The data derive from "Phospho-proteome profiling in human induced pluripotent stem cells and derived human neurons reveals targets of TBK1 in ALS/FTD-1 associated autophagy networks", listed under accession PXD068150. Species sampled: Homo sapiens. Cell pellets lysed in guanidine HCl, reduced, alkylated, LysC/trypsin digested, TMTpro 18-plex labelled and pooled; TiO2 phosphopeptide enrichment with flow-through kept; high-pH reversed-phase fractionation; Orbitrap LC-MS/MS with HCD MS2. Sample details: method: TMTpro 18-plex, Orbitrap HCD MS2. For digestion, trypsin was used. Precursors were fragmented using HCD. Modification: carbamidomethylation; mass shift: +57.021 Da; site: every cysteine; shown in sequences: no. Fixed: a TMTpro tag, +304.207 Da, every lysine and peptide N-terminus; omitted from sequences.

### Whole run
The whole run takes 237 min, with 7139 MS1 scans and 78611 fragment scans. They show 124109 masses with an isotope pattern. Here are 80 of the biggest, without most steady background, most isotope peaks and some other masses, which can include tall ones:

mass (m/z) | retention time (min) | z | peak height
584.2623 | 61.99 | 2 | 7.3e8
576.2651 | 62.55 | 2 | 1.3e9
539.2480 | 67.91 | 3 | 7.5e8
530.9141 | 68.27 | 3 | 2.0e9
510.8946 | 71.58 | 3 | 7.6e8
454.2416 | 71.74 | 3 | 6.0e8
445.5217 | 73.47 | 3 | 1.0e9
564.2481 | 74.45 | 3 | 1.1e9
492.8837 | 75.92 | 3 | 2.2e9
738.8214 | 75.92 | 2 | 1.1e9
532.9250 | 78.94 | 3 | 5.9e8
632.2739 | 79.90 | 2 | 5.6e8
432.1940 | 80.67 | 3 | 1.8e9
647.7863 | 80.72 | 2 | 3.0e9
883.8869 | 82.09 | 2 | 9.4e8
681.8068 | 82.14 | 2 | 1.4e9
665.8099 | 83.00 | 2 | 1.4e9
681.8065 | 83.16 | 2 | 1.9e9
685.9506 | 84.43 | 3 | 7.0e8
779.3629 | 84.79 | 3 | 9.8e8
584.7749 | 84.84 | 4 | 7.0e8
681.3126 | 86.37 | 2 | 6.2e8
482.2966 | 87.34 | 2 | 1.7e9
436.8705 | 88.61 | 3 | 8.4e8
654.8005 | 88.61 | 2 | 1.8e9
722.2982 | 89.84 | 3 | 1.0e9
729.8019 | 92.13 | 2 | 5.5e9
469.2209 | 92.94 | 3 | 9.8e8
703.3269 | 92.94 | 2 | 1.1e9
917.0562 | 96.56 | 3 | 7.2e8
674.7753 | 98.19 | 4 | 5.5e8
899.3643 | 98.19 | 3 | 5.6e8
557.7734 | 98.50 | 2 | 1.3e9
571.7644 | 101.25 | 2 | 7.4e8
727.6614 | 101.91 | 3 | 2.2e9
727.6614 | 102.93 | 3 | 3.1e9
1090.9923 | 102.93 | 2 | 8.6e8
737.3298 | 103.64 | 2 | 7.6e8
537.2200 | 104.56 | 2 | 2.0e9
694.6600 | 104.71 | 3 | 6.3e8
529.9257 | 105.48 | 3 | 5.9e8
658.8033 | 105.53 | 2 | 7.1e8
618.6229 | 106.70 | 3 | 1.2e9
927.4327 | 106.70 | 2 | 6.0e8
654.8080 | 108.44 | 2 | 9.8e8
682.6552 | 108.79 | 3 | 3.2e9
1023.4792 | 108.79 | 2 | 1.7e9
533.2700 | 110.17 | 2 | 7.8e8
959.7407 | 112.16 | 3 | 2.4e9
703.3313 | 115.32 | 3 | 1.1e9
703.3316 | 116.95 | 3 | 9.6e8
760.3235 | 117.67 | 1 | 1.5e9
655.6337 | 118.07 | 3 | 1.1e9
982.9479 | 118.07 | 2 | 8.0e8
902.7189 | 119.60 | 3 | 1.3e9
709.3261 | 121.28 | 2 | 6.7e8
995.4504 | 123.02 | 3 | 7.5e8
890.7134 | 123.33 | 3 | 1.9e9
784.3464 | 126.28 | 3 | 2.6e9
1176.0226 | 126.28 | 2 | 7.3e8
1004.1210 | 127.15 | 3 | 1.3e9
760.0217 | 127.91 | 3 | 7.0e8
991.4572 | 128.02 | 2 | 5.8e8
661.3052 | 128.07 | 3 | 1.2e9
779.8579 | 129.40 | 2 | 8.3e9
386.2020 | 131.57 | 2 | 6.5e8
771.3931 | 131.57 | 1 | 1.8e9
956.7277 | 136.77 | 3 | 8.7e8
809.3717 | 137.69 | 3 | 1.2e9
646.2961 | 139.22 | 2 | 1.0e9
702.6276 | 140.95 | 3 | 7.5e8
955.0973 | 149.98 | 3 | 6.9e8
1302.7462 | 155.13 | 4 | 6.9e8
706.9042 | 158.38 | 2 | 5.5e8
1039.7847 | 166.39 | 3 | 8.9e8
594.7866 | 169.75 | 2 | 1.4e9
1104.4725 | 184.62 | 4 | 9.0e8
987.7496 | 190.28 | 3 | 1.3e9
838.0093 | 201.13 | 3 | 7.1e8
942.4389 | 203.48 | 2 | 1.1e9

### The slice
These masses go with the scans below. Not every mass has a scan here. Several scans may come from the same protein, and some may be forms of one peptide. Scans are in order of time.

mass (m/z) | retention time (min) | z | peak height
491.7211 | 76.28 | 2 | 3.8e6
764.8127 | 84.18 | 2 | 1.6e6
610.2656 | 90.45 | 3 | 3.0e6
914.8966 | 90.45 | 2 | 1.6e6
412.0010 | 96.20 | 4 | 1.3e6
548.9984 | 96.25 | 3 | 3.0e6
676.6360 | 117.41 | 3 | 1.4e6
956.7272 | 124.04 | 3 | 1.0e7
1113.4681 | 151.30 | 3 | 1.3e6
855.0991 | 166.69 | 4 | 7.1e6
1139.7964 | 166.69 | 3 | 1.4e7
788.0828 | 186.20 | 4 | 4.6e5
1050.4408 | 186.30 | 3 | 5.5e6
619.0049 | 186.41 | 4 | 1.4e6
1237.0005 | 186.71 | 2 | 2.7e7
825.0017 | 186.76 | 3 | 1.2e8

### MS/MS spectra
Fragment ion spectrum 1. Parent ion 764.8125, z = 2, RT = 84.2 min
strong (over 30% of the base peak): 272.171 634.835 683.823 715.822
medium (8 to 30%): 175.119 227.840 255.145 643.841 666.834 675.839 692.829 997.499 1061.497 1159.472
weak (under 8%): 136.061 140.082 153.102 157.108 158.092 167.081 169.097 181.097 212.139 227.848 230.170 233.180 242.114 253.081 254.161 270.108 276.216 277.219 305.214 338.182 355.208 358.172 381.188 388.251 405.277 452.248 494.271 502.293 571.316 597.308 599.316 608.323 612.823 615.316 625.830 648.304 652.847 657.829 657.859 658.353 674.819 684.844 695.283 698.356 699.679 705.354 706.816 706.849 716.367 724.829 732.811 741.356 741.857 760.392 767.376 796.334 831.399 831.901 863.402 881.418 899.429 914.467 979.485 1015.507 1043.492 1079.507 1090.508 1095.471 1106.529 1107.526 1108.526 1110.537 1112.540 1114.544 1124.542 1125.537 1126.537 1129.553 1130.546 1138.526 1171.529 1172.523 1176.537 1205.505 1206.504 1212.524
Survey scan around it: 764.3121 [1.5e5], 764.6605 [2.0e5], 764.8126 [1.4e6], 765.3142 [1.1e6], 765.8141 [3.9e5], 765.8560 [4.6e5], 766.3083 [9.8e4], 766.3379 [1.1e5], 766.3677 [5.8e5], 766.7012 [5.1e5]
Proposed sequence: M[+15.9949]NS[+79.9663]TGGQT[+79.9663]PR - 99%
Protein: Protein IWS1 homolog (IWS1, Q96ST2)
Assignments: 157.108 -> y(1)-H2O, 158.092 -> y(1)-NH3, 175.119 -> y(1), 254.161 -> y(2)-H2O, 255.145 -> y(2)-NH3, 272.171 -> y(2), 305.214 -> intact tag, 355.208 -> y(3)-H3PO4, 452.248 -> b(1), 502.293 -> b(2)-CH4SO, 597.308 -> y(6)-H3PO4, 695.283 -> y(6), 698.356 -> y(7)-H3PO4, 715.822 -> prec-H3PO4²⁺, 732.811 -> prec-CH4SO²⁺, 796.334 -> y(7), 1159.472 -> b(8)-H3PO4

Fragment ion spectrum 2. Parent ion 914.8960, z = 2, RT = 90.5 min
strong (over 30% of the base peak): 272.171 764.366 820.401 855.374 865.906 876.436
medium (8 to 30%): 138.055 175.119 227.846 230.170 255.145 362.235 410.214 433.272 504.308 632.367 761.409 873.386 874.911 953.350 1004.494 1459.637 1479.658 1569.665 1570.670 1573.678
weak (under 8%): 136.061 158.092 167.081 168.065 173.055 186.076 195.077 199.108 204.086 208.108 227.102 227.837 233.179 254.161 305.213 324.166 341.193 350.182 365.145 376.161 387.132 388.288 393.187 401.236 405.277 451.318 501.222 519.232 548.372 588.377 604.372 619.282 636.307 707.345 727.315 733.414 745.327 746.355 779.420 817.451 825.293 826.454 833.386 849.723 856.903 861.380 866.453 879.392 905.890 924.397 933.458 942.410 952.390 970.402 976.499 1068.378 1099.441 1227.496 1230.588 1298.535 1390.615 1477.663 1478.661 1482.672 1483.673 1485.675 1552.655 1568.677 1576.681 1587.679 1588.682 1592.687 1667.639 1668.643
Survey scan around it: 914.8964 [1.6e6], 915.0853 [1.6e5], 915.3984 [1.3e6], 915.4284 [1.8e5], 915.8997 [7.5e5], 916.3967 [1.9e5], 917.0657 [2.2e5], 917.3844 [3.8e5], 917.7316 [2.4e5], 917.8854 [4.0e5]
Proposed sequence: GAAQEN[+0.9840]GAPECS[+79.9663]PR - 90%
Protein: Protein Jade-1 (JADE1, Q6IE81)
Assignments: 158.092 -> y(1)-NH3, 173.055 -> internal-N[+0.9840]G, 175.119 -> y(1), 199.108 -> internal-PE-CO, 227.102 -> internal-PE, 254.161 -> y(2)-H2O, 255.145 -> y(2)-NH3, 272.171 -> y(2), 305.213 -> intact tag, 341.193 -> y(3)-H3PO4, 362.235 -> b(1), 387.132 -> internal-PEC, 405.277 -> a(2), 433.272 -> b(2), 501.222 -> y(4)-H3PO4, 504.308 -> b(3), 604.372 -> a(4), 632.367 -> b(4), 727.315 -> y(6)-H3PO4, 733.414 -> a(5), 761.409 -> b(5), 825.293 -> y(6), 855.374 -> y(8)-H3PO4, 865.906 -> prec-H3PO4²⁺, 876.436 -> b(6), 905.890 -> prec-H2O²⁺, 933.458 -> b(7), 953.350 -> y(8), 970.402 -> y(9)-H3PO4, 976.499 -> a(8), 1004.494 -> b(8), 1068.378 -> y(9), 1099.441 -> y(10)-H3PO4, 1227.496 -> y(11)-H3PO4, 1230.588 -> b(10), 1298.535 -> y(12)-H3PO4, 1390.615 -> b(11), 1459.637 -> b(12)-H3PO4

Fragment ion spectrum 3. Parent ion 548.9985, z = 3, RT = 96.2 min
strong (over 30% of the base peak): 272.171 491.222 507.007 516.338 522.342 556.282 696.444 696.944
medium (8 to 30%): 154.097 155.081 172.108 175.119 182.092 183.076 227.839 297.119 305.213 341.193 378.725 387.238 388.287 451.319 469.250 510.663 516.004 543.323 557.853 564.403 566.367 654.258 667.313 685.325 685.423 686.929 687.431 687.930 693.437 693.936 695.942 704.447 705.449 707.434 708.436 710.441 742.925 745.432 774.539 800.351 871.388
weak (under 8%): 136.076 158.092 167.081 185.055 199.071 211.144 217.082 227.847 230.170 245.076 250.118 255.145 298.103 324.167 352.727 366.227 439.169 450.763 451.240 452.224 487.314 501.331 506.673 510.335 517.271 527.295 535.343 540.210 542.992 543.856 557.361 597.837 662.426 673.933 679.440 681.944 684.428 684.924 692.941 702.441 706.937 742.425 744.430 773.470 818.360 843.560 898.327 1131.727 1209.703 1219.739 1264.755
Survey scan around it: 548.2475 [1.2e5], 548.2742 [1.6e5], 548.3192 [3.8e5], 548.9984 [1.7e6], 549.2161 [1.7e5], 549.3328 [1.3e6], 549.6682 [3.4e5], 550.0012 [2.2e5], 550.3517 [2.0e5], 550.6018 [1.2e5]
Proposed sequence: SRRS[+79.9663]PLLK - 95%
Protein: Kinesin-like protein KIF20A (KIF20A, O95235)
Assignments: 305.213 -> intact tag, 352.727 -> b(3)²⁺, 387.238 -> b(4)-H3PO4²⁺, 451.319 -> y(1), 516.338 -> prec-H3PO4³⁺, 542.992 -> prec-H2O³⁺, 543.323 -> prec-NH3³⁺, 564.403 -> y(2), 597.837 -> b(7)²⁺, 704.447 -> b(3), 773.470 -> b(4)-H3PO4, 774.539 -> y(4), 843.560 -> y(5)-H3PO4

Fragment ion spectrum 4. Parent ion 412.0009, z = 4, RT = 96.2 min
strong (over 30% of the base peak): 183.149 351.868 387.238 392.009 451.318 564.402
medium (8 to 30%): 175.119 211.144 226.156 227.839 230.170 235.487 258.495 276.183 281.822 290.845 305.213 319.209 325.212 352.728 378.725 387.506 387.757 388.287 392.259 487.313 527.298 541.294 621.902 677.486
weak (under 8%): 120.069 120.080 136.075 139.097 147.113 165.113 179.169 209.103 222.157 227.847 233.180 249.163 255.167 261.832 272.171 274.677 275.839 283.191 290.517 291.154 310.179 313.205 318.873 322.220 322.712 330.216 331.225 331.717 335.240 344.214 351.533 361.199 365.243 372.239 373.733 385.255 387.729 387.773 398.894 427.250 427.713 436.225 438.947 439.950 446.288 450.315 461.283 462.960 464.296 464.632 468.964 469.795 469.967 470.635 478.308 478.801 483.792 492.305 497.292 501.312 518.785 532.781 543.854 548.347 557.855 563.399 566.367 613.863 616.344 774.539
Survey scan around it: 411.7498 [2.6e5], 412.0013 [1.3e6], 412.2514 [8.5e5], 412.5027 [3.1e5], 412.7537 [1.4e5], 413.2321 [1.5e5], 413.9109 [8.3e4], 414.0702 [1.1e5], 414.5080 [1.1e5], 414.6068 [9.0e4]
The same neutral mass as scan 3, at another charge and at about the same time. Shared peaks include that scan's b(3)²⁺, y(1), y(2) and y(4).
Proposed sequence: SRRS[+79.9663]PLLK - 99%
Protein: Kinesin-like protein KIF20A (KIF20A, O95235)
Assignments: 235.487 -> b(3)³⁺, 274.677 -> b(2)²⁺, 291.154 -> b(4)³⁺, 305.213 -> intact tag, 344.214 -> b(3)-NH3²⁺, 352.728 -> b(3)²⁺, 361.199 -> b(6)³⁺, 387.238 -> b(4)-H3PO4²⁺, 387.506 -> prec-H3PO4⁴⁺, 387.757 -> prec-H3PO4⁴⁺ 13C, 387.773 -> y(4)²⁺, 398.894 -> b(7)³⁺, 427.713 -> b(4)-NH3²⁺, 436.225 -> b(4)²⁺, 451.318 -> y(1), 492.305 -> b(6)-H3PO4²⁺, 532.781 -> b(6)-NH3²⁺, 541.294 -> b(6)²⁺, 548.347 -> b(2), 564.402 -> y(2), 677.486 -> y(3), 774.539 -> y(4)

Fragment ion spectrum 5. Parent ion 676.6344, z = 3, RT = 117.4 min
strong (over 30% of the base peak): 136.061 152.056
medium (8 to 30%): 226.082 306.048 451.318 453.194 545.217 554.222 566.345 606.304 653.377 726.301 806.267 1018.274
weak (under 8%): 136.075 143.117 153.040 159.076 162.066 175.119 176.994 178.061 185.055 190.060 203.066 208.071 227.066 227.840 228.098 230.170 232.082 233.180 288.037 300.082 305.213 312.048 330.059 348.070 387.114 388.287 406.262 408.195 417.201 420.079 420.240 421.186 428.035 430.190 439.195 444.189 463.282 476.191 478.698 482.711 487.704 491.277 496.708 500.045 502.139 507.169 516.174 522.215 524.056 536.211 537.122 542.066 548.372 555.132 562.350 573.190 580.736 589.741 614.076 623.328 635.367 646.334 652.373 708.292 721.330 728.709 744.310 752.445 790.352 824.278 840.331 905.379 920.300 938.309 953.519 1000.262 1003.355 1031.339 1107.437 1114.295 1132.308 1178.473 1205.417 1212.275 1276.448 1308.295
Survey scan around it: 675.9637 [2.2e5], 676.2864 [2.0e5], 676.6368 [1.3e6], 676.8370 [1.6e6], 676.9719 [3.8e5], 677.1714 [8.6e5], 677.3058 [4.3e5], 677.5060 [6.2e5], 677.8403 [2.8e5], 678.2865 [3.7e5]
Proposed sequence: DADDS[+79.9663]DSDAVSDK - 98%
Protein: Protein IWS1 homolog (IWS1, Q96ST2)
Assignments: 305.213 -> intact tag, 420.240 -> b(1), 451.318 -> y(1), 463.282 -> a(2), 491.277 -> b(2), 566.345 -> y(2), 606.304 -> b(3), 635.367 -> y(3)-H2O, 653.377 -> y(3), 721.330 -> b(4), 752.445 -> y(4), 790.352 -> b(5)-H3PO4, 905.379 -> b(6)-H3PO4, 1003.355 -> b(6), 1107.437 -> b(8)-H3PO4, 1178.473 -> b(9)-H3PO4, 1205.417 -> b(8), 1276.448 -> b(9)

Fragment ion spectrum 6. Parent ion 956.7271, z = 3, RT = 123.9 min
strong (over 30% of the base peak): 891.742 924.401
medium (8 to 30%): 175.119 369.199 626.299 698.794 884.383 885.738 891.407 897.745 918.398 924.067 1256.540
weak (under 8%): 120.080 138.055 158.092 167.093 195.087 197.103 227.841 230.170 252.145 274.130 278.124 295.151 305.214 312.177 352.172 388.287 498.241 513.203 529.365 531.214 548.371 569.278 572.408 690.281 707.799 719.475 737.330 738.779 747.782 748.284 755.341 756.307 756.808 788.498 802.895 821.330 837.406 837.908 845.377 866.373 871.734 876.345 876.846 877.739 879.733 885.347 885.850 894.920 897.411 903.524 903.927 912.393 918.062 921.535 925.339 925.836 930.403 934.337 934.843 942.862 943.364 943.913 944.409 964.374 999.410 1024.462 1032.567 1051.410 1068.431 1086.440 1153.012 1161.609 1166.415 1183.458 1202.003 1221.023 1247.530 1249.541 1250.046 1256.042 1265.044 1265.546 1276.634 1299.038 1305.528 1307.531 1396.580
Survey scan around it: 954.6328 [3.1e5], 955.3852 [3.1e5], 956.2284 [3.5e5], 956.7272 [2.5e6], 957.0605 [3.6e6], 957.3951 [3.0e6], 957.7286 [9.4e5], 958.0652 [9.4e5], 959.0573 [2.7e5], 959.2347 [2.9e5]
Proposed sequence: not identified

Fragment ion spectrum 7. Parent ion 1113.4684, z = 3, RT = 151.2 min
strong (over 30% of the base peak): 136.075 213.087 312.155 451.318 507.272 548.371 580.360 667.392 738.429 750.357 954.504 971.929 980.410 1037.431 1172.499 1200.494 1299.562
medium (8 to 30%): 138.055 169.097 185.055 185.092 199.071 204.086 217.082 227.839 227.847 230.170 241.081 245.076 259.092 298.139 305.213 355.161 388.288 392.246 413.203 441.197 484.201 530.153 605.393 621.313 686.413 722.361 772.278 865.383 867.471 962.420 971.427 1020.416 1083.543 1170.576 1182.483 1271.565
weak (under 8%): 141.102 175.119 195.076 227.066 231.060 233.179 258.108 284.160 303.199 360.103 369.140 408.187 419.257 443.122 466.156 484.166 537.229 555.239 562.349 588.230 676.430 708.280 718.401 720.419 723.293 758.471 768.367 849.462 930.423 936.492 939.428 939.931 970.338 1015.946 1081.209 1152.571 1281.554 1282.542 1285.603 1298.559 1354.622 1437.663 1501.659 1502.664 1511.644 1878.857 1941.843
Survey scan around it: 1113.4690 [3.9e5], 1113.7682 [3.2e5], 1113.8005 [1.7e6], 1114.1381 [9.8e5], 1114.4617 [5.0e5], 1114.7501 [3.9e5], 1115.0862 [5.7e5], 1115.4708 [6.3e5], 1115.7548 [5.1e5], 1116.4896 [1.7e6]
Proposed sequence: SDNEN[+0.9840]DGYVPDVEM[+15.9949]S[+79.9663]DSESEASEK - 90%
Protein: Protein Jade-1 (JADE1, Q6IE81)
Assignments: 136.075 -> Imm-Y, 185.092 -> internal-PD-CO, 199.071 -> internal-SE-H2O, 213.087 -> internal-PD, 217.082 -> internal-SE, 227.066 -> internal-EN[+0.9840]-H2O, 231.060 -> internal-N[+0.9840]D, 245.076 -> internal-EN[+0.9840], 305.213 -> intact tag, 312.155 -> internal-VPD, 360.103 -> internal-EN[+0.9840]D, 392.246 -> b(1), 441.197 -> internal-PDVE, 451.318 -> y(1), 507.272 -> b(2), 562.349 -> y(2)-H2O, 580.360 -> y(2), 588.230 -> internal-PDVEM[+15.9949], 621.313 -> b(3), 667.392 -> y(3), 720.419 -> y(4)-H2O, 722.361 -> a(4), 738.429 -> y(4), 750.357 -> b(4), 849.462 -> y(5)-H2O, 865.383 -> b(5), 867.471 -> y(5), 936.492 -> y(6)-H2O, 954.504 -> y(6), 971.427 -> y(15)-H3PO4²⁺, 971.929 -> y(15)-H3PO4²⁺ 13C, 980.410 -> b(6), 1020.416 -> y(15)²⁺, 1037.431 -> b(7), 1083.543 -> y(7), 1152.571 -> y(8)-H2O, 1170.576 -> y(8), 1172.499 -> a(8), 1182.483 -> b(8)-H2O, 1200.494 -> b(8), 1271.565 -> a(9), 1281.554 -> b(9)-H2O, 1282.542 -> b(9)-NH3, 1285.603 -> y(9), 1299.562 -> b(9), 1354.622 -> y(10)-H3PO4, 1501.659 -> y(11)-H3PO4, 1502.664 -> y(11)-H3PO4 13C, 1511.644 -> b(11), 1941.843 -> y(15)-H3PO4

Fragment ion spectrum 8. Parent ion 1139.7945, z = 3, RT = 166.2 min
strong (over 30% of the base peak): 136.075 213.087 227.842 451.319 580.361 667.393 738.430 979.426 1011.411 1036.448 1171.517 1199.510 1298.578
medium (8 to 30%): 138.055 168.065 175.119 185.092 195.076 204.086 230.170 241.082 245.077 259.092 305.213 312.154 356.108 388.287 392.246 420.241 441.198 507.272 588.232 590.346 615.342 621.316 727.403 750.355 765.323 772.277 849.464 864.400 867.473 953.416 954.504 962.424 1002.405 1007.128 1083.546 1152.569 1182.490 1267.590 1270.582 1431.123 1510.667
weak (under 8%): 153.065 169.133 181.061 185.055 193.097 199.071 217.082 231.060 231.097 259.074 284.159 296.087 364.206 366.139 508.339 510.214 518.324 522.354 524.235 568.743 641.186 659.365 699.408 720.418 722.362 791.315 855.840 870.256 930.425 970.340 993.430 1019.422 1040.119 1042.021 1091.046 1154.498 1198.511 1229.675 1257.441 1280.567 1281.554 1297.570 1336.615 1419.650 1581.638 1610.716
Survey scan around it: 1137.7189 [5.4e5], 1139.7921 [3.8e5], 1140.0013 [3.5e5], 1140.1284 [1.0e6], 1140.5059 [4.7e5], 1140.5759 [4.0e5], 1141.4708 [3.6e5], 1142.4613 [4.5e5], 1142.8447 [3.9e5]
Against scan 7, this peptide measures about 78.98 Da heavier. Recurring here: that scan's b(4), y(1), y(2), y(3), y(4), y(5), y(6) and y(7).
Proposed sequence: SDNENDGYVPDVEM[+15.9949]S[+79.9663]DS[+79.9663]ESEASEK - 99%
Protein: Protein Jade-1 (JADE1, Q6IE81)
Assignments: 136.075 -> Imm-Y, 185.092 -> internal-PD-CO, 199.071 -> internal-ES-H2O, 213.087 -> internal-PD, 217.082 -> internal-ES, 305.213 -> intact tag, 312.154 -> internal-VPD, 392.246 -> b(1), 441.198 -> internal-PDVE, 451.319 -> y(1), 507.272 -> b(2), 580.361 -> y(2), 588.232 -> internal-PDVEM[+15.9949], 621.316 -> b(3), 667.393 -> y(3), 720.418 -> y(4)-H2O, 722.362 -> a(4), 738.430 -> y(4), 750.355 -> b(4), 791.315 -> y(11)-H3PO4²⁺, 849.464 -> y(5)-H2O, 855.840 -> y(12)-H3PO4²⁺, 864.400 -> b(5), 867.473 -> y(5), 954.504 -> y(6), 979.426 -> b(6), 1011.411 -> y(15)-H3PO4²⁺, 1019.422 -> b(7)-NH3, 1036.448 -> b(7), 1083.546 -> y(7), 1152.569 -> y(8)-H3PO4, 1171.517 -> a(8), 1182.490 -> b(8)-NH3, 1199.510 -> b(8), 1267.590 -> y(9)-H3PO4, 1270.582 -> a(9), 1280.567 -> b(9)-H2O, 1281.554 -> b(9)-NH3, 1298.578 -> b(9), 1510.667 -> b(11), 1581.638 -> y(11)-H3PO4

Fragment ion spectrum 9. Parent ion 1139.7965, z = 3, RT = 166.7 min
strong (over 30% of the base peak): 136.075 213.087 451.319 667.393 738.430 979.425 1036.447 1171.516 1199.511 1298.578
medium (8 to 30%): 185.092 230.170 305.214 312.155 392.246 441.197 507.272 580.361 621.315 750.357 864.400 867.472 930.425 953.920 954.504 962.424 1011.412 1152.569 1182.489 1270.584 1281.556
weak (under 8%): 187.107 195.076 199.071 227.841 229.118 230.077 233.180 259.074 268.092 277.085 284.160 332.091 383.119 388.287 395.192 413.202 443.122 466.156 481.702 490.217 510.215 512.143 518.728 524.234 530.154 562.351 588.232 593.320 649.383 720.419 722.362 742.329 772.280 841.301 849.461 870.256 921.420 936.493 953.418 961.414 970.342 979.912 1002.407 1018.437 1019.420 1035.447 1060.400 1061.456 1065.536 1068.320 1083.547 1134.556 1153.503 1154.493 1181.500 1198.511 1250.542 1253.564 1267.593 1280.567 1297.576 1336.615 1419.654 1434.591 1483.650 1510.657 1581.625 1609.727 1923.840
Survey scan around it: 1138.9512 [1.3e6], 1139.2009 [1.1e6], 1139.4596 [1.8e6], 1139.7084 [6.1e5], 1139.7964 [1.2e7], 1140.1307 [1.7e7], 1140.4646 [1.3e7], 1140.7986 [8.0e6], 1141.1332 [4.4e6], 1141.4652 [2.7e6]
Same precursor as scan 8. The peaks in common include that scan's b(11), y(1), y(2), y(3), y(4), y(5), y(6) and y(7).
Proposed sequence: SDNENDGYVPDVEM[+15.9949]S[+79.9663]DS[+79.9663]ESEASEK - 99%
Protein: Protein Jade-1 (JADE1, Q6IE81)
Assignments: 136.075 -> Imm-Y, 185.092 -> internal-PD-CO, 213.087 -> internal-PD, 229.118 -> internal-VE, 230.077 -> internal-DN, 259.074 -> internal-EM[+15.9949]-H2O, 277.085 -> internal-EM[+15.9949], 305.214 -> intact tag, 312.155 -> internal-VPD, 392.246 -> b(1), 441.197 -> internal-PDVE, 451.319 -> y(1), 507.272 -> b(2), 562.351 -> y(2)-H2O, 580.361 -> y(2), 588.232 -> internal-PDVEM[+15.9949], 593.320 -> a(3), 621.315 -> b(3), 649.383 -> y(3)-H2O, 667.393 -> y(3), 720.419 -> y(4)-H2O, 722.362 -> a(4), 738.430 -> y(4), 750.357 -> b(4), 849.461 -> y(5)-H2O, 864.400 -> b(5), 867.472 -> y(5), 936.493 -> y(6)-H2O, 954.504 -> y(6), 961.414 -> b(6)-H2O, 979.425 -> b(6), 1011.412 -> y(15)-H3PO4²⁺, 1018.437 -> b(7)-H2O, 1019.420 -> b(7)-NH3, 1036.447 -> b(7), 1060.400 -> y(15)²⁺, 1065.536 -> y(7)-H2O, 1083.547 -> y(7), 1152.569 -> y(8)-H3PO4, 1171.516 -> a(8), 1181.500 -> b(8)-H2O, 1182.489 -> b(8)-NH3, 1199.511 -> b(8), 1250.542 -> y(8), 1267.593 -> y(9)-H3PO4, 1270.584 -> a(9), 1280.567 -> b(9)-H2O, 1281.556 -> b(9)-NH3, 1298.578 -> b(9), 1434.591 -> y(10)-H3PO4, 1510.657 -> b(11), 1581.625 -> y(11)-H3PO4, 1609.727 -> b(12)

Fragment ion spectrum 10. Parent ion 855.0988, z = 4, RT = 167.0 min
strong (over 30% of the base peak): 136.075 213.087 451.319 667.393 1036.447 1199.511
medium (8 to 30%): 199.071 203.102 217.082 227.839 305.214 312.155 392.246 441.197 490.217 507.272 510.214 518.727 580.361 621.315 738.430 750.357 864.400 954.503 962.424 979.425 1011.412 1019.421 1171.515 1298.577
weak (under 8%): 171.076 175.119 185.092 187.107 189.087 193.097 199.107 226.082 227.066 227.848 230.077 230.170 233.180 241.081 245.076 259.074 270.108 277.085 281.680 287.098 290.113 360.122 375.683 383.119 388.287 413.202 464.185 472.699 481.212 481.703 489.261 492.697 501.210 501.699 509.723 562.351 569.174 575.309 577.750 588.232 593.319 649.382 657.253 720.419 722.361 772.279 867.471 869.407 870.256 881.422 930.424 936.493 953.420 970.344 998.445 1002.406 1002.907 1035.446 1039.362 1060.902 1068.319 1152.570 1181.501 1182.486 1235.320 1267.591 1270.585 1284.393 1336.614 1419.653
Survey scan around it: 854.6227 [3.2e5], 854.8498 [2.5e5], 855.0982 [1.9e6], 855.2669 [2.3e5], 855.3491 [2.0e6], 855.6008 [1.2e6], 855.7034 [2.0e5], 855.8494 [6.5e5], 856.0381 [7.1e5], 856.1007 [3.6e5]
The same neutral mass as scan 9, at another charge and at about the same time. Recurring here: scan 9's b(8), b(9), y(1), y(2), y(3), y(4), y(5) and y(6).
Proposed sequence: SDNENDGYVPDVEM[+15.9949]S[+79.9663]DS[+79.9663]ESEASEK - 90% or SDNENDGYVPDVEM[+15.9949]S[+79.9663]DSES[+79.9663]EASEK - 5%
Protein: Protein Jade-1 (JADE1, Q6IE81)
Assignments (best match): 136.075 -> Imm-Y, 185.092 -> internal-PD-CO, 189.087 -> internal-ES-CO, 199.071 -> internal-ES-H2O, 213.087 -> internal-PD, 217.082 -> internal-ES, 230.077 -> internal-DN, 259.074 -> internal-EM[+15.9949]-H2O, 277.085 -> internal-EM[+15.9949], 281.680 -> y(2)-H2O²⁺, 287.098 -> internal-NDG, 305.214 -> intact tag, 312.155 -> internal-VPD, 392.246 -> b(1), 441.197 -> internal-PDVE, 451.319 -> y(1), 489.261 -> b(2)-H2O, 507.272 -> b(2), 562.351 -> y(2)-H2O, 580.361 -> y(2), 588.232 -> internal-PDVEM[+15.9949], 593.319 -> a(3), 621.315 -> b(3), 649.382 -> y(3)-H2O, 667.393 -> y(3), 720.419 -> y(4)-H2O, 722.361 -> a(4), 738.430 -> y(4), 750.357 -> b(4), 864.400 -> b(5), 867.471 -> y(5), 936.493 -> y(6)-H2O, 954.503 -> y(6), 979.425 -> b(6), 1011.412 -> y(15)-H3PO4²⁺, 1019.421 -> b(7)-NH3, 1036.447 -> b(7), 1152.570 -> y(8)-H3PO4, 1171.515 -> a(8), 1181.501 -> b(8)-H2O, 1182.486 -> b(8)-NH3, 1199.511 -> b(8), 1267.591 -> y(9)-H3PO4, 1270.585 -> a(9), 1298.577 -> b(9)

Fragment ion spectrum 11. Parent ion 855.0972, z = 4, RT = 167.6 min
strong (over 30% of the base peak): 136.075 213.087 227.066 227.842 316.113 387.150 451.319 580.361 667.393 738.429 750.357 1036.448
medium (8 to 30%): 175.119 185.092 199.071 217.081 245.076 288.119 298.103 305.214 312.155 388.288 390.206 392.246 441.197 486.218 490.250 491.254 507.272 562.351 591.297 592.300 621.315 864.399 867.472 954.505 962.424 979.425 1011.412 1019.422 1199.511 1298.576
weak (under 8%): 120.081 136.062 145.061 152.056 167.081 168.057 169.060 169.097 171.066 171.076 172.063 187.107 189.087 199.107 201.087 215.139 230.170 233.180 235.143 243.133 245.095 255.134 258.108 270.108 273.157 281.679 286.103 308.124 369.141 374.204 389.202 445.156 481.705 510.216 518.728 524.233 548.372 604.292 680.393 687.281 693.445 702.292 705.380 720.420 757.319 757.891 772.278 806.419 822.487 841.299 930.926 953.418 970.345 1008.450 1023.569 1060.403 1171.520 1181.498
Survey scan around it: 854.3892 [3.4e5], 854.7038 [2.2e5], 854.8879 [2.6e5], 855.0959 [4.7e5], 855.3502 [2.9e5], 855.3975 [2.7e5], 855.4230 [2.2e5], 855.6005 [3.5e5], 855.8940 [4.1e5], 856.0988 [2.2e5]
Same neutral mass as scan 8, at another charge. Shared peaks include scan 8's b(8), b(9), y(1), y(2), y(3), y(4), y(5) and y(6).
Proposed sequence: SDNENDGYVPDVEM[+15.9949]S[+79.9663]DS[+79.9663]ESEASEK - 85% or SDNENDGYVPDVEM[+15.9949]SDS[+79.9663]ES[+79.9663]EASEK - 5% or SDNENDGYVPDVEM[+15.9949]S[+79.9663]DSES[+79.9663]EASEK - 5%
Protein: Protein Jade-1 (JADE1, Q6IE81)
Assignments (best match): 136.075 -> Imm-Y, 185.092 -> internal-PD-CO, 189.087 -> internal-ES-CO, 199.071 -> internal-ES-H2O, 201.087 -> internal-EA, 213.087 -> internal-PD, 217.081 -> internal-ES, 270.108 -> internal-SEA-H2O, 281.679 -> y(2)-H2O²⁺, 288.119 -> internal-SEA, 305.214 -> intact tag, 312.155 -> internal-VPD, 392.246 -> b(1), 441.197 -> internal-PDVE, 451.319 -> y(1), 507.272 -> b(2), 562.351 -> y(2)-H2O, 580.361 -> y(2), 604.292 -> b(3)-NH3, 621.315 -> b(3), 667.393 -> y(3), 720.420 -> y(4)-H2O, 738.429 -> y(4), 750.357 -> b(4), 864.399 -> b(5), 867.472 -> y(5), 954.505 -> y(6), 979.425 -> b(6), 1008.450 -> a(7), 1011.412 -> y(15)-H3PO4²⁺, 1019.422 -> b(7)-NH3, 1036.448 -> b(7), 1060.403 -> y(15)²⁺, 1171.520 -> a(8), 1181.498 -> b(8)-H2O, 1199.511 -> b(8), 1298.576 -> b(9)

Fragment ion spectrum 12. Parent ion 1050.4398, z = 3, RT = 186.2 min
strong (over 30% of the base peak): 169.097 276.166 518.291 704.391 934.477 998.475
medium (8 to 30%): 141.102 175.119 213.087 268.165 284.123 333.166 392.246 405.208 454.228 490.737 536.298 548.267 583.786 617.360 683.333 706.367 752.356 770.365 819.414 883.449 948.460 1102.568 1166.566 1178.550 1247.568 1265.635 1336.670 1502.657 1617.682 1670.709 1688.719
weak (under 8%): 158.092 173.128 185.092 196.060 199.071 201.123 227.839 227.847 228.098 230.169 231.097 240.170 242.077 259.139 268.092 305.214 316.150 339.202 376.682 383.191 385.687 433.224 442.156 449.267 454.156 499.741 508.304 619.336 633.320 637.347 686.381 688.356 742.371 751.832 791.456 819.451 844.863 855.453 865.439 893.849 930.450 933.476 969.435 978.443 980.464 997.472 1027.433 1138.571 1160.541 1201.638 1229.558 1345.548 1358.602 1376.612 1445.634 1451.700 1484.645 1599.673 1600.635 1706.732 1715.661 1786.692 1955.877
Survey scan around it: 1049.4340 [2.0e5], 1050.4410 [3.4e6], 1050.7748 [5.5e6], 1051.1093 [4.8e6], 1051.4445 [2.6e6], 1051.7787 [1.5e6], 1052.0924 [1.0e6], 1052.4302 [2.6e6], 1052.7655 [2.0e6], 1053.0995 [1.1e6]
Proposed sequence: SGSM[+15.9949]SLDPAVADGS[+79.9663]ES[+79.9663]ETEDSVLETR - 95%
Protein: Ecotropic viral integration site 5 protein homolog (EVI5, O60447)
Assignments: 141.102 -> internal-PA-CO, 158.092 -> y(1)-NH3, 169.097 -> internal-PA, 173.128 -> internal-SL-CO, 175.119 -> y(1), 185.092 -> internal-DP-CO, 201.123 -> internal-SL, 213.087 -> internal-DP, 231.097 -> internal-ET, 259.139 -> y(2)-NH3, 268.165 -> internal-PAV, 276.166 -> y(2), 284.123 -> internal-DPA, 305.214 -> intact tag, 316.150 -> internal-SLD, 339.202 -> internal-PAVA, 383.191 -> internal-DPAV, 392.246 -> b(1), 405.208 -> y(3), 449.267 -> b(2), 454.228 -> internal-PAVAD, 508.304 -> a(3), 518.291 -> y(4), 536.298 -> b(3), 617.360 -> y(5), 619.336 -> b(4)-CH4SO, 683.333 -> b(4), 686.381 -> y(6)-H2O, 704.391 -> y(6), 706.367 -> b(5)-CH4SO, 742.371 -> a(5), 752.356 -> b(5)-H2O, 770.365 -> b(5), 819.414 -> y(7), 819.451 -> b(6)-CH4SO, 855.453 -> a(6), 865.439 -> b(6)-H2O, 883.449 -> b(6), 893.849 -> y(16)-H3PO4²⁺, 930.450 -> y(8)-H2O, 934.477 -> b(7)-CH4SO, 948.460 -> y(8), 980.464 -> b(7)-H2O, 998.475 -> b(7), 1027.433 -> y(19)-H3PO4²⁺, 1102.568 -> b(9)-CH4SO, 1138.571 -> a(9), 1160.541 -> y(10)-H2O, 1166.566 -> b(9), 1178.550 -> y(10), 1201.638 -> b(10)-CH4SO, 1247.568 -> y(11)-H3PO4, 1265.635 -> b(10), 1336.670 -> b(11), 1345.548 -> y(11), 1376.612 -> y(12)-H3PO4, 1451.700 -> b(12), 1600.635 -> y(14)-H3PO4, 1715.661 -> y(15)-H3PO4, 1786.692 -> y(16)-H3PO4

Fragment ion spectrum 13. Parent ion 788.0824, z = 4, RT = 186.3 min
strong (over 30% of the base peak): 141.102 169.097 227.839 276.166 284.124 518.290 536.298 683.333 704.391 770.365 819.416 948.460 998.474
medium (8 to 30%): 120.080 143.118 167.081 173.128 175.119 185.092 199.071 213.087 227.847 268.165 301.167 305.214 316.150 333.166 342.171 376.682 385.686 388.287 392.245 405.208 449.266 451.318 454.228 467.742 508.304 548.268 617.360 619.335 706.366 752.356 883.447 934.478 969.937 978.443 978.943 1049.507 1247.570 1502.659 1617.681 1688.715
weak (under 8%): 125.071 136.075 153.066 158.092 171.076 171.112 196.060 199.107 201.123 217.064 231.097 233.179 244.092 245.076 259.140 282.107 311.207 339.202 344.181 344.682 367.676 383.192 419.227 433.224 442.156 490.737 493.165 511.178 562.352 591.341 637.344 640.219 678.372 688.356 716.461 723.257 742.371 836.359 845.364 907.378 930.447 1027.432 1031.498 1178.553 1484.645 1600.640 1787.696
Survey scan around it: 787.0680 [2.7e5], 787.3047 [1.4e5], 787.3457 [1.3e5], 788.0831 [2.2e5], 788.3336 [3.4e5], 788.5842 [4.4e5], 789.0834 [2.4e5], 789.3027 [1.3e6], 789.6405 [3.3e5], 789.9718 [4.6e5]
Same neutral mass as scan 12, in a different charge state and at about the same time. The peaks in common include scan 12's y(2), y(3), y(4), y(5), y(6), y(7), y(8) and y(10).
Proposed sequence: SGSM[+15.9949]SLDPAVADGS[+79.9663]ES[+79.9663]ETEDSVLETR - 98%
Protein: Ecotropic viral integration site 5 protein homolog (EVI5, O60447)
Assignments: 141.102 -> internal-PA-CO, 143.118 -> internal-AV-CO, 158.092 -> y(1)-NH3, 169.097 -> internal-PA, 171.112 -> internal-AV, 173.128 -> internal-SL-CO, 175.119 -> y(1), 185.092 -> internal-DP-CO, 201.123 -> internal-SL, 213.087 -> internal-DP, 231.097 -> internal-ET, 244.092 -> internal-ADG, 245.076 -> internal-ED, 259.140 -> y(2)-NH3, 268.165 -> internal-PAV, 276.166 -> y(2), 284.124 -> internal-DPA, 305.214 -> intact tag, 316.150 -> internal-SLD, 339.202 -> internal-PAVA, 344.181 -> internal-LET, 383.192 -> internal-DPAV, 392.245 -> b(1), 405.208 -> y(3), 449.266 -> b(2), 454.228 -> internal-PAVAD, 508.304 -> a(3), 518.290 -> y(4), 536.298 -> b(3), 617.360 -> y(5), 619.335 -> b(4)-CH4SO, 683.333 -> b(4), 704.391 -> y(6), 706.366 -> b(5)-CH4SO, 742.371 -> a(5), 752.356 -> b(5)-H2O, 770.365 -> b(5), 819.416 -> y(7), 883.447 -> b(6), 930.447 -> y(8)-H2O, 934.478 -> b(7)-CH4SO, 948.460 -> y(8), 998.474 -> b(7), 1027.432 -> y(19)-H3PO4²⁺, 1031.498 -> y(9)-H2O, 1049.507 -> y(9), 1178.553 -> y(10), 1247.570 -> y(11)-H3PO4, 1600.640 -> y(14)-H3PO4

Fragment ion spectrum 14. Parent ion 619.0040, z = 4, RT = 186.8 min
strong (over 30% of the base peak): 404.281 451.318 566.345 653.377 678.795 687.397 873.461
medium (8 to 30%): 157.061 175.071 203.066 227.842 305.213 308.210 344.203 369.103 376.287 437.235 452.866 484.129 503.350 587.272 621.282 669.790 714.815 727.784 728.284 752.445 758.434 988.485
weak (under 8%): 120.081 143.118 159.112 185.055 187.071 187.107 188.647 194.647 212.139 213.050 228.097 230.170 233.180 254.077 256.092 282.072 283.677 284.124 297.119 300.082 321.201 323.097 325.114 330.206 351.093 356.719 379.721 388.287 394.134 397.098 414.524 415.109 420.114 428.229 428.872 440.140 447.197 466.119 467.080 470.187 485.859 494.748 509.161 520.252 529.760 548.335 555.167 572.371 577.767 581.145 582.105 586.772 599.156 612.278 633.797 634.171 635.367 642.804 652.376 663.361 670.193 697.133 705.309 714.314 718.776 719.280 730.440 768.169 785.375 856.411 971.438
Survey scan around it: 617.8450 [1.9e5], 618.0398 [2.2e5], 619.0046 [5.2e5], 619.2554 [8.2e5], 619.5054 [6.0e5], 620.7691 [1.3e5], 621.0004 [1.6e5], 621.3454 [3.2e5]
Compared with scan 5, the neutral mass is about 445.11 Da heavier. The peaks in common include scan 5's y(1), y(2), y(3) and y(4).
Proposed sequence: VVS[+79.9663]DADDS[+79.9663]DS[+79.9663]DAVSDK - 99%
Protein: Protein IWS1 homolog (IWS1, Q96ST2)
Assignments: 159.112 -> internal-VS-CO, 175.071 -> internal-SD-CO, 185.055 -> internal-SD-H2O, 187.071 -> internal-DA, 187.107 -> internal-VS, 203.066 -> internal-SD, 283.677 -> y(2)²⁺, 305.213 -> intact tag, 376.287 -> a(1), 404.281 -> b(1), 451.318 -> y(1), 503.350 -> b(2), 548.335 -> y(2)-H2O, 566.345 -> y(2), 572.371 -> b(3)-H3PO4, 635.367 -> y(3)-H2O, 653.377 -> y(3), 687.397 -> b(4)-H3PO4, 752.445 -> y(4), 758.434 -> b(5)-H3PO4, 785.375 -> b(4), 856.411 -> b(5), 873.461 -> b(6)-H3PO4, 971.438 -> b(6), 988.485 -> b(7)-H3PO4

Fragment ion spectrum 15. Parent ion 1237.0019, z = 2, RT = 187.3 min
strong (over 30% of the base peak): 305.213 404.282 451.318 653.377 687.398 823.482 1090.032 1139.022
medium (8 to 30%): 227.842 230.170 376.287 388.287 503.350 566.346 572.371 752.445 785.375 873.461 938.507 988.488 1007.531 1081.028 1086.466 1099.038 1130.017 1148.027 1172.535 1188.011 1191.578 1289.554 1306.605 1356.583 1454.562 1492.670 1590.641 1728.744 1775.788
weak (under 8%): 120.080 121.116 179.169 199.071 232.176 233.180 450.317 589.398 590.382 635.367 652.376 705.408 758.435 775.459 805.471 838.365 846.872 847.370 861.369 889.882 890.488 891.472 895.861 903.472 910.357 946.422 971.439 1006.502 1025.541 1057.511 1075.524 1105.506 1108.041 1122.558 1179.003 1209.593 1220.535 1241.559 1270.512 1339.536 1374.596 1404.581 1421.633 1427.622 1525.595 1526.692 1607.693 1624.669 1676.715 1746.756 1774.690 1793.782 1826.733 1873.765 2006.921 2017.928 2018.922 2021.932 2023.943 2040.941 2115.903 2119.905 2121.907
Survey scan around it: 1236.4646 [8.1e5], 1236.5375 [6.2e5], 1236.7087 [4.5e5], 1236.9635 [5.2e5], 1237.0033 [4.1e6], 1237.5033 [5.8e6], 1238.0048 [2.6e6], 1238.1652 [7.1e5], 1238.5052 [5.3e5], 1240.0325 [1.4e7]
The same neutral mass as scan 14, in a different charge state. The peaks in common include that scan's b(1), b(2), b(4), b(6), y(1), y(2), y(3) and y(4).
Proposed sequence: VVS[+79.9663]DADDS[+79.9663]DS[+79.9663]DAVSDK - 95%
Protein: Protein IWS1 homolog (IWS1, Q96ST2)
Assignments: 305.213 -> intact tag, 376.287 -> a(1), 404.282 -> b(1), 451.318 -> y(1), 503.350 -> b(2), 566.346 -> y(2), 572.371 -> b(3)-H3PO4, 635.367 -> y(3)-H2O, 653.377 -> y(3), 687.398 -> b(4)-H3PO4, 752.445 -> y(4), 758.435 -> b(5)-H3PO4, 785.375 -> b(4), 805.471 -> y(5)-H2O, 823.482 -> y(5), 873.461 -> b(6)-H3PO4, 938.507 -> y(6), 971.439 -> b(6), 988.488 -> b(7)-H3PO4, 1007.531 -> y(7)-H3PO4, 1086.466 -> b(7), 1105.506 -> y(7), 1122.558 -> y(8)-H3PO4, 1188.011 -> prec-H3PO4²⁺, 1220.535 -> y(8), 1270.512 -> b(9)-H3PO4, 1289.554 -> y(9)-H3PO4, 1404.581 -> y(10)-H3PO4, 1590.641 -> y(12)-H3PO4

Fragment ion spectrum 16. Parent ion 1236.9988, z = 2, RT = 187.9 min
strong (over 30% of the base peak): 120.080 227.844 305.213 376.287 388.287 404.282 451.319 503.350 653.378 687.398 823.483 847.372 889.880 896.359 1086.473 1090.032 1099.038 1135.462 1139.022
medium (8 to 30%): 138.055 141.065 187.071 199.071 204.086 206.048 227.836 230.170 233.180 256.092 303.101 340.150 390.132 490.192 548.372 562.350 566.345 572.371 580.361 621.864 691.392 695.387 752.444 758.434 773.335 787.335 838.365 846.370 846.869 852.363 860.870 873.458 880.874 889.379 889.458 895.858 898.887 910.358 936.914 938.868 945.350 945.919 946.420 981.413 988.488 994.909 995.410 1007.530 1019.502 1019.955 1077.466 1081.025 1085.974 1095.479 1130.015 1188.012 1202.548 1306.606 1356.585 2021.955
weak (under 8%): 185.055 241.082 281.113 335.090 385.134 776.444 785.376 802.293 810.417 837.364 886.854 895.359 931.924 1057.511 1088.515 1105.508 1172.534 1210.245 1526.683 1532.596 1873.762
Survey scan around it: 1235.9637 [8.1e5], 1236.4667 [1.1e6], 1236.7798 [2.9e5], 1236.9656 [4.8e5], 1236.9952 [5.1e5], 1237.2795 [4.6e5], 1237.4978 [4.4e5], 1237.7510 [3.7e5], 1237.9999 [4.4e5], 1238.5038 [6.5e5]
The same neutral mass as scan 14, at another charge. Shared peaks include scan 14's b(1), b(2), b(4), y(1), y(2), y(3) and y(4).
Proposed sequence: VVS[+79.9663]DADDS[+79.9663]DS[+79.9663]DAVSDK - 99%
Protein: Protein IWS1 homolog (IWS1, Q96ST2)
Assignments: 305.213 -> intact tag, 376.287 -> a(1), 404.282 -> b(1), 451.319 -> y(1), 503.350 -> b(2), 566.345 -> y(2), 572.371 -> b(3)-H3PO4, 653.378 -> y(3), 687.398 -> b(4)-H3PO4, 752.444 -> y(4), 758.434 -> b(5)-H3PO4, 785.376 -> b(4), 823.483 -> y(5), 873.458 -> b(6)-H3PO4, 988.488 -> b(7)-H3PO4, 1007.530 -> y(7)-H3PO4, 1086.473 -> b(7), 1105.508 -> y(7), 1188.012 -> prec-H3PO4²⁺

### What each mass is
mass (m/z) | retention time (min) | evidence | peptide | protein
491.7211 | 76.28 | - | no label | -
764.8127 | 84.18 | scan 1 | M[+15.9949]NS[+79.9663]TGGQT[+79.9663]PR | IWS1
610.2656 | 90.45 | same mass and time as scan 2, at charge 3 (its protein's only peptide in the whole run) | GAAQEN[+0.9840]GAPECS[+79.9663]PR | JADE1 (rests on one peptide)
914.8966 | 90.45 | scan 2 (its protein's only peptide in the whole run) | GAAQEN[+0.9840]GAPECS[+79.9663]PR | JADE1 (rests on one peptide)
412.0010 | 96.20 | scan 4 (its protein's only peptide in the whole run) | SRRS[+79.9663]PLLK | KIF20A (rests on one peptide)
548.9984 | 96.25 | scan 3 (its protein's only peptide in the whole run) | SRRS[+79.9663]PLLK | KIF20A (rests on one peptide)
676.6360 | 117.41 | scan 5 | DADDS[+79.9663]DSDAVSDK | IWS1
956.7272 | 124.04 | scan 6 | no label | -
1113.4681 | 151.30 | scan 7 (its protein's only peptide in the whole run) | SDNEN[+0.9840]DGYVPDVEM[+15.9949]S[+79.9663]DSESEASEK | JADE1 (rests on one peptide)
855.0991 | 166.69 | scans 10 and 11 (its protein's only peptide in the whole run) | SDNENDGYVPDVEM[+15.9949]S[+79.9663]DS[+79.9663]ESEASEK (site uncertain) | JADE1 (rests on one peptide)
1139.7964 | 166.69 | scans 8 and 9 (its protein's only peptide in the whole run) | SDNENDGYVPDVEM[+15.9949]S[+79.9663]DS[+79.9663]ESEASEK | JADE1 (rests on one peptide)
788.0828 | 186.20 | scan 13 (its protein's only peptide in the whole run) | SGSM[+15.9949]SLDPAVADGS[+79.9663]ES[+79.9663]ETEDSVLETR | EVI5 (rests on one peptide)
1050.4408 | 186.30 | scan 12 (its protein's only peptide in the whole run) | SGSM[+15.9949]SLDPAVADGS[+79.9663]ES[+79.9663]ETEDSVLETR | EVI5 (rests on one peptide)
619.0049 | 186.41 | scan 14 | VVS[+79.9663]DADDS[+79.9663]DS[+79.9663]DAVSDK | IWS1
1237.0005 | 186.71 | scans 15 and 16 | VVS[+79.9663]DADDS[+79.9663]DS[+79.9663]DAVSDK | IWS1
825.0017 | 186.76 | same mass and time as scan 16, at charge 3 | VVS[+79.9663]DADDS[+79.9663]DS[+79.9663]DAVSDK | IWS1

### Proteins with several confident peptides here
- Scans 1, 5, 14, 15 and 16: 3 peptides of Protein IWS1 homolog (IWS1, Q96ST2). These scans cover residues 413-428 and 718-727 of its 819 residues.
- Scans 2, 7, 8, 9, 10 and 11: 2 peptides of Protein Jade-1 (JADE1, Q6IE81). These scans cover residues 381-394 and 796-819 of its 842 residues.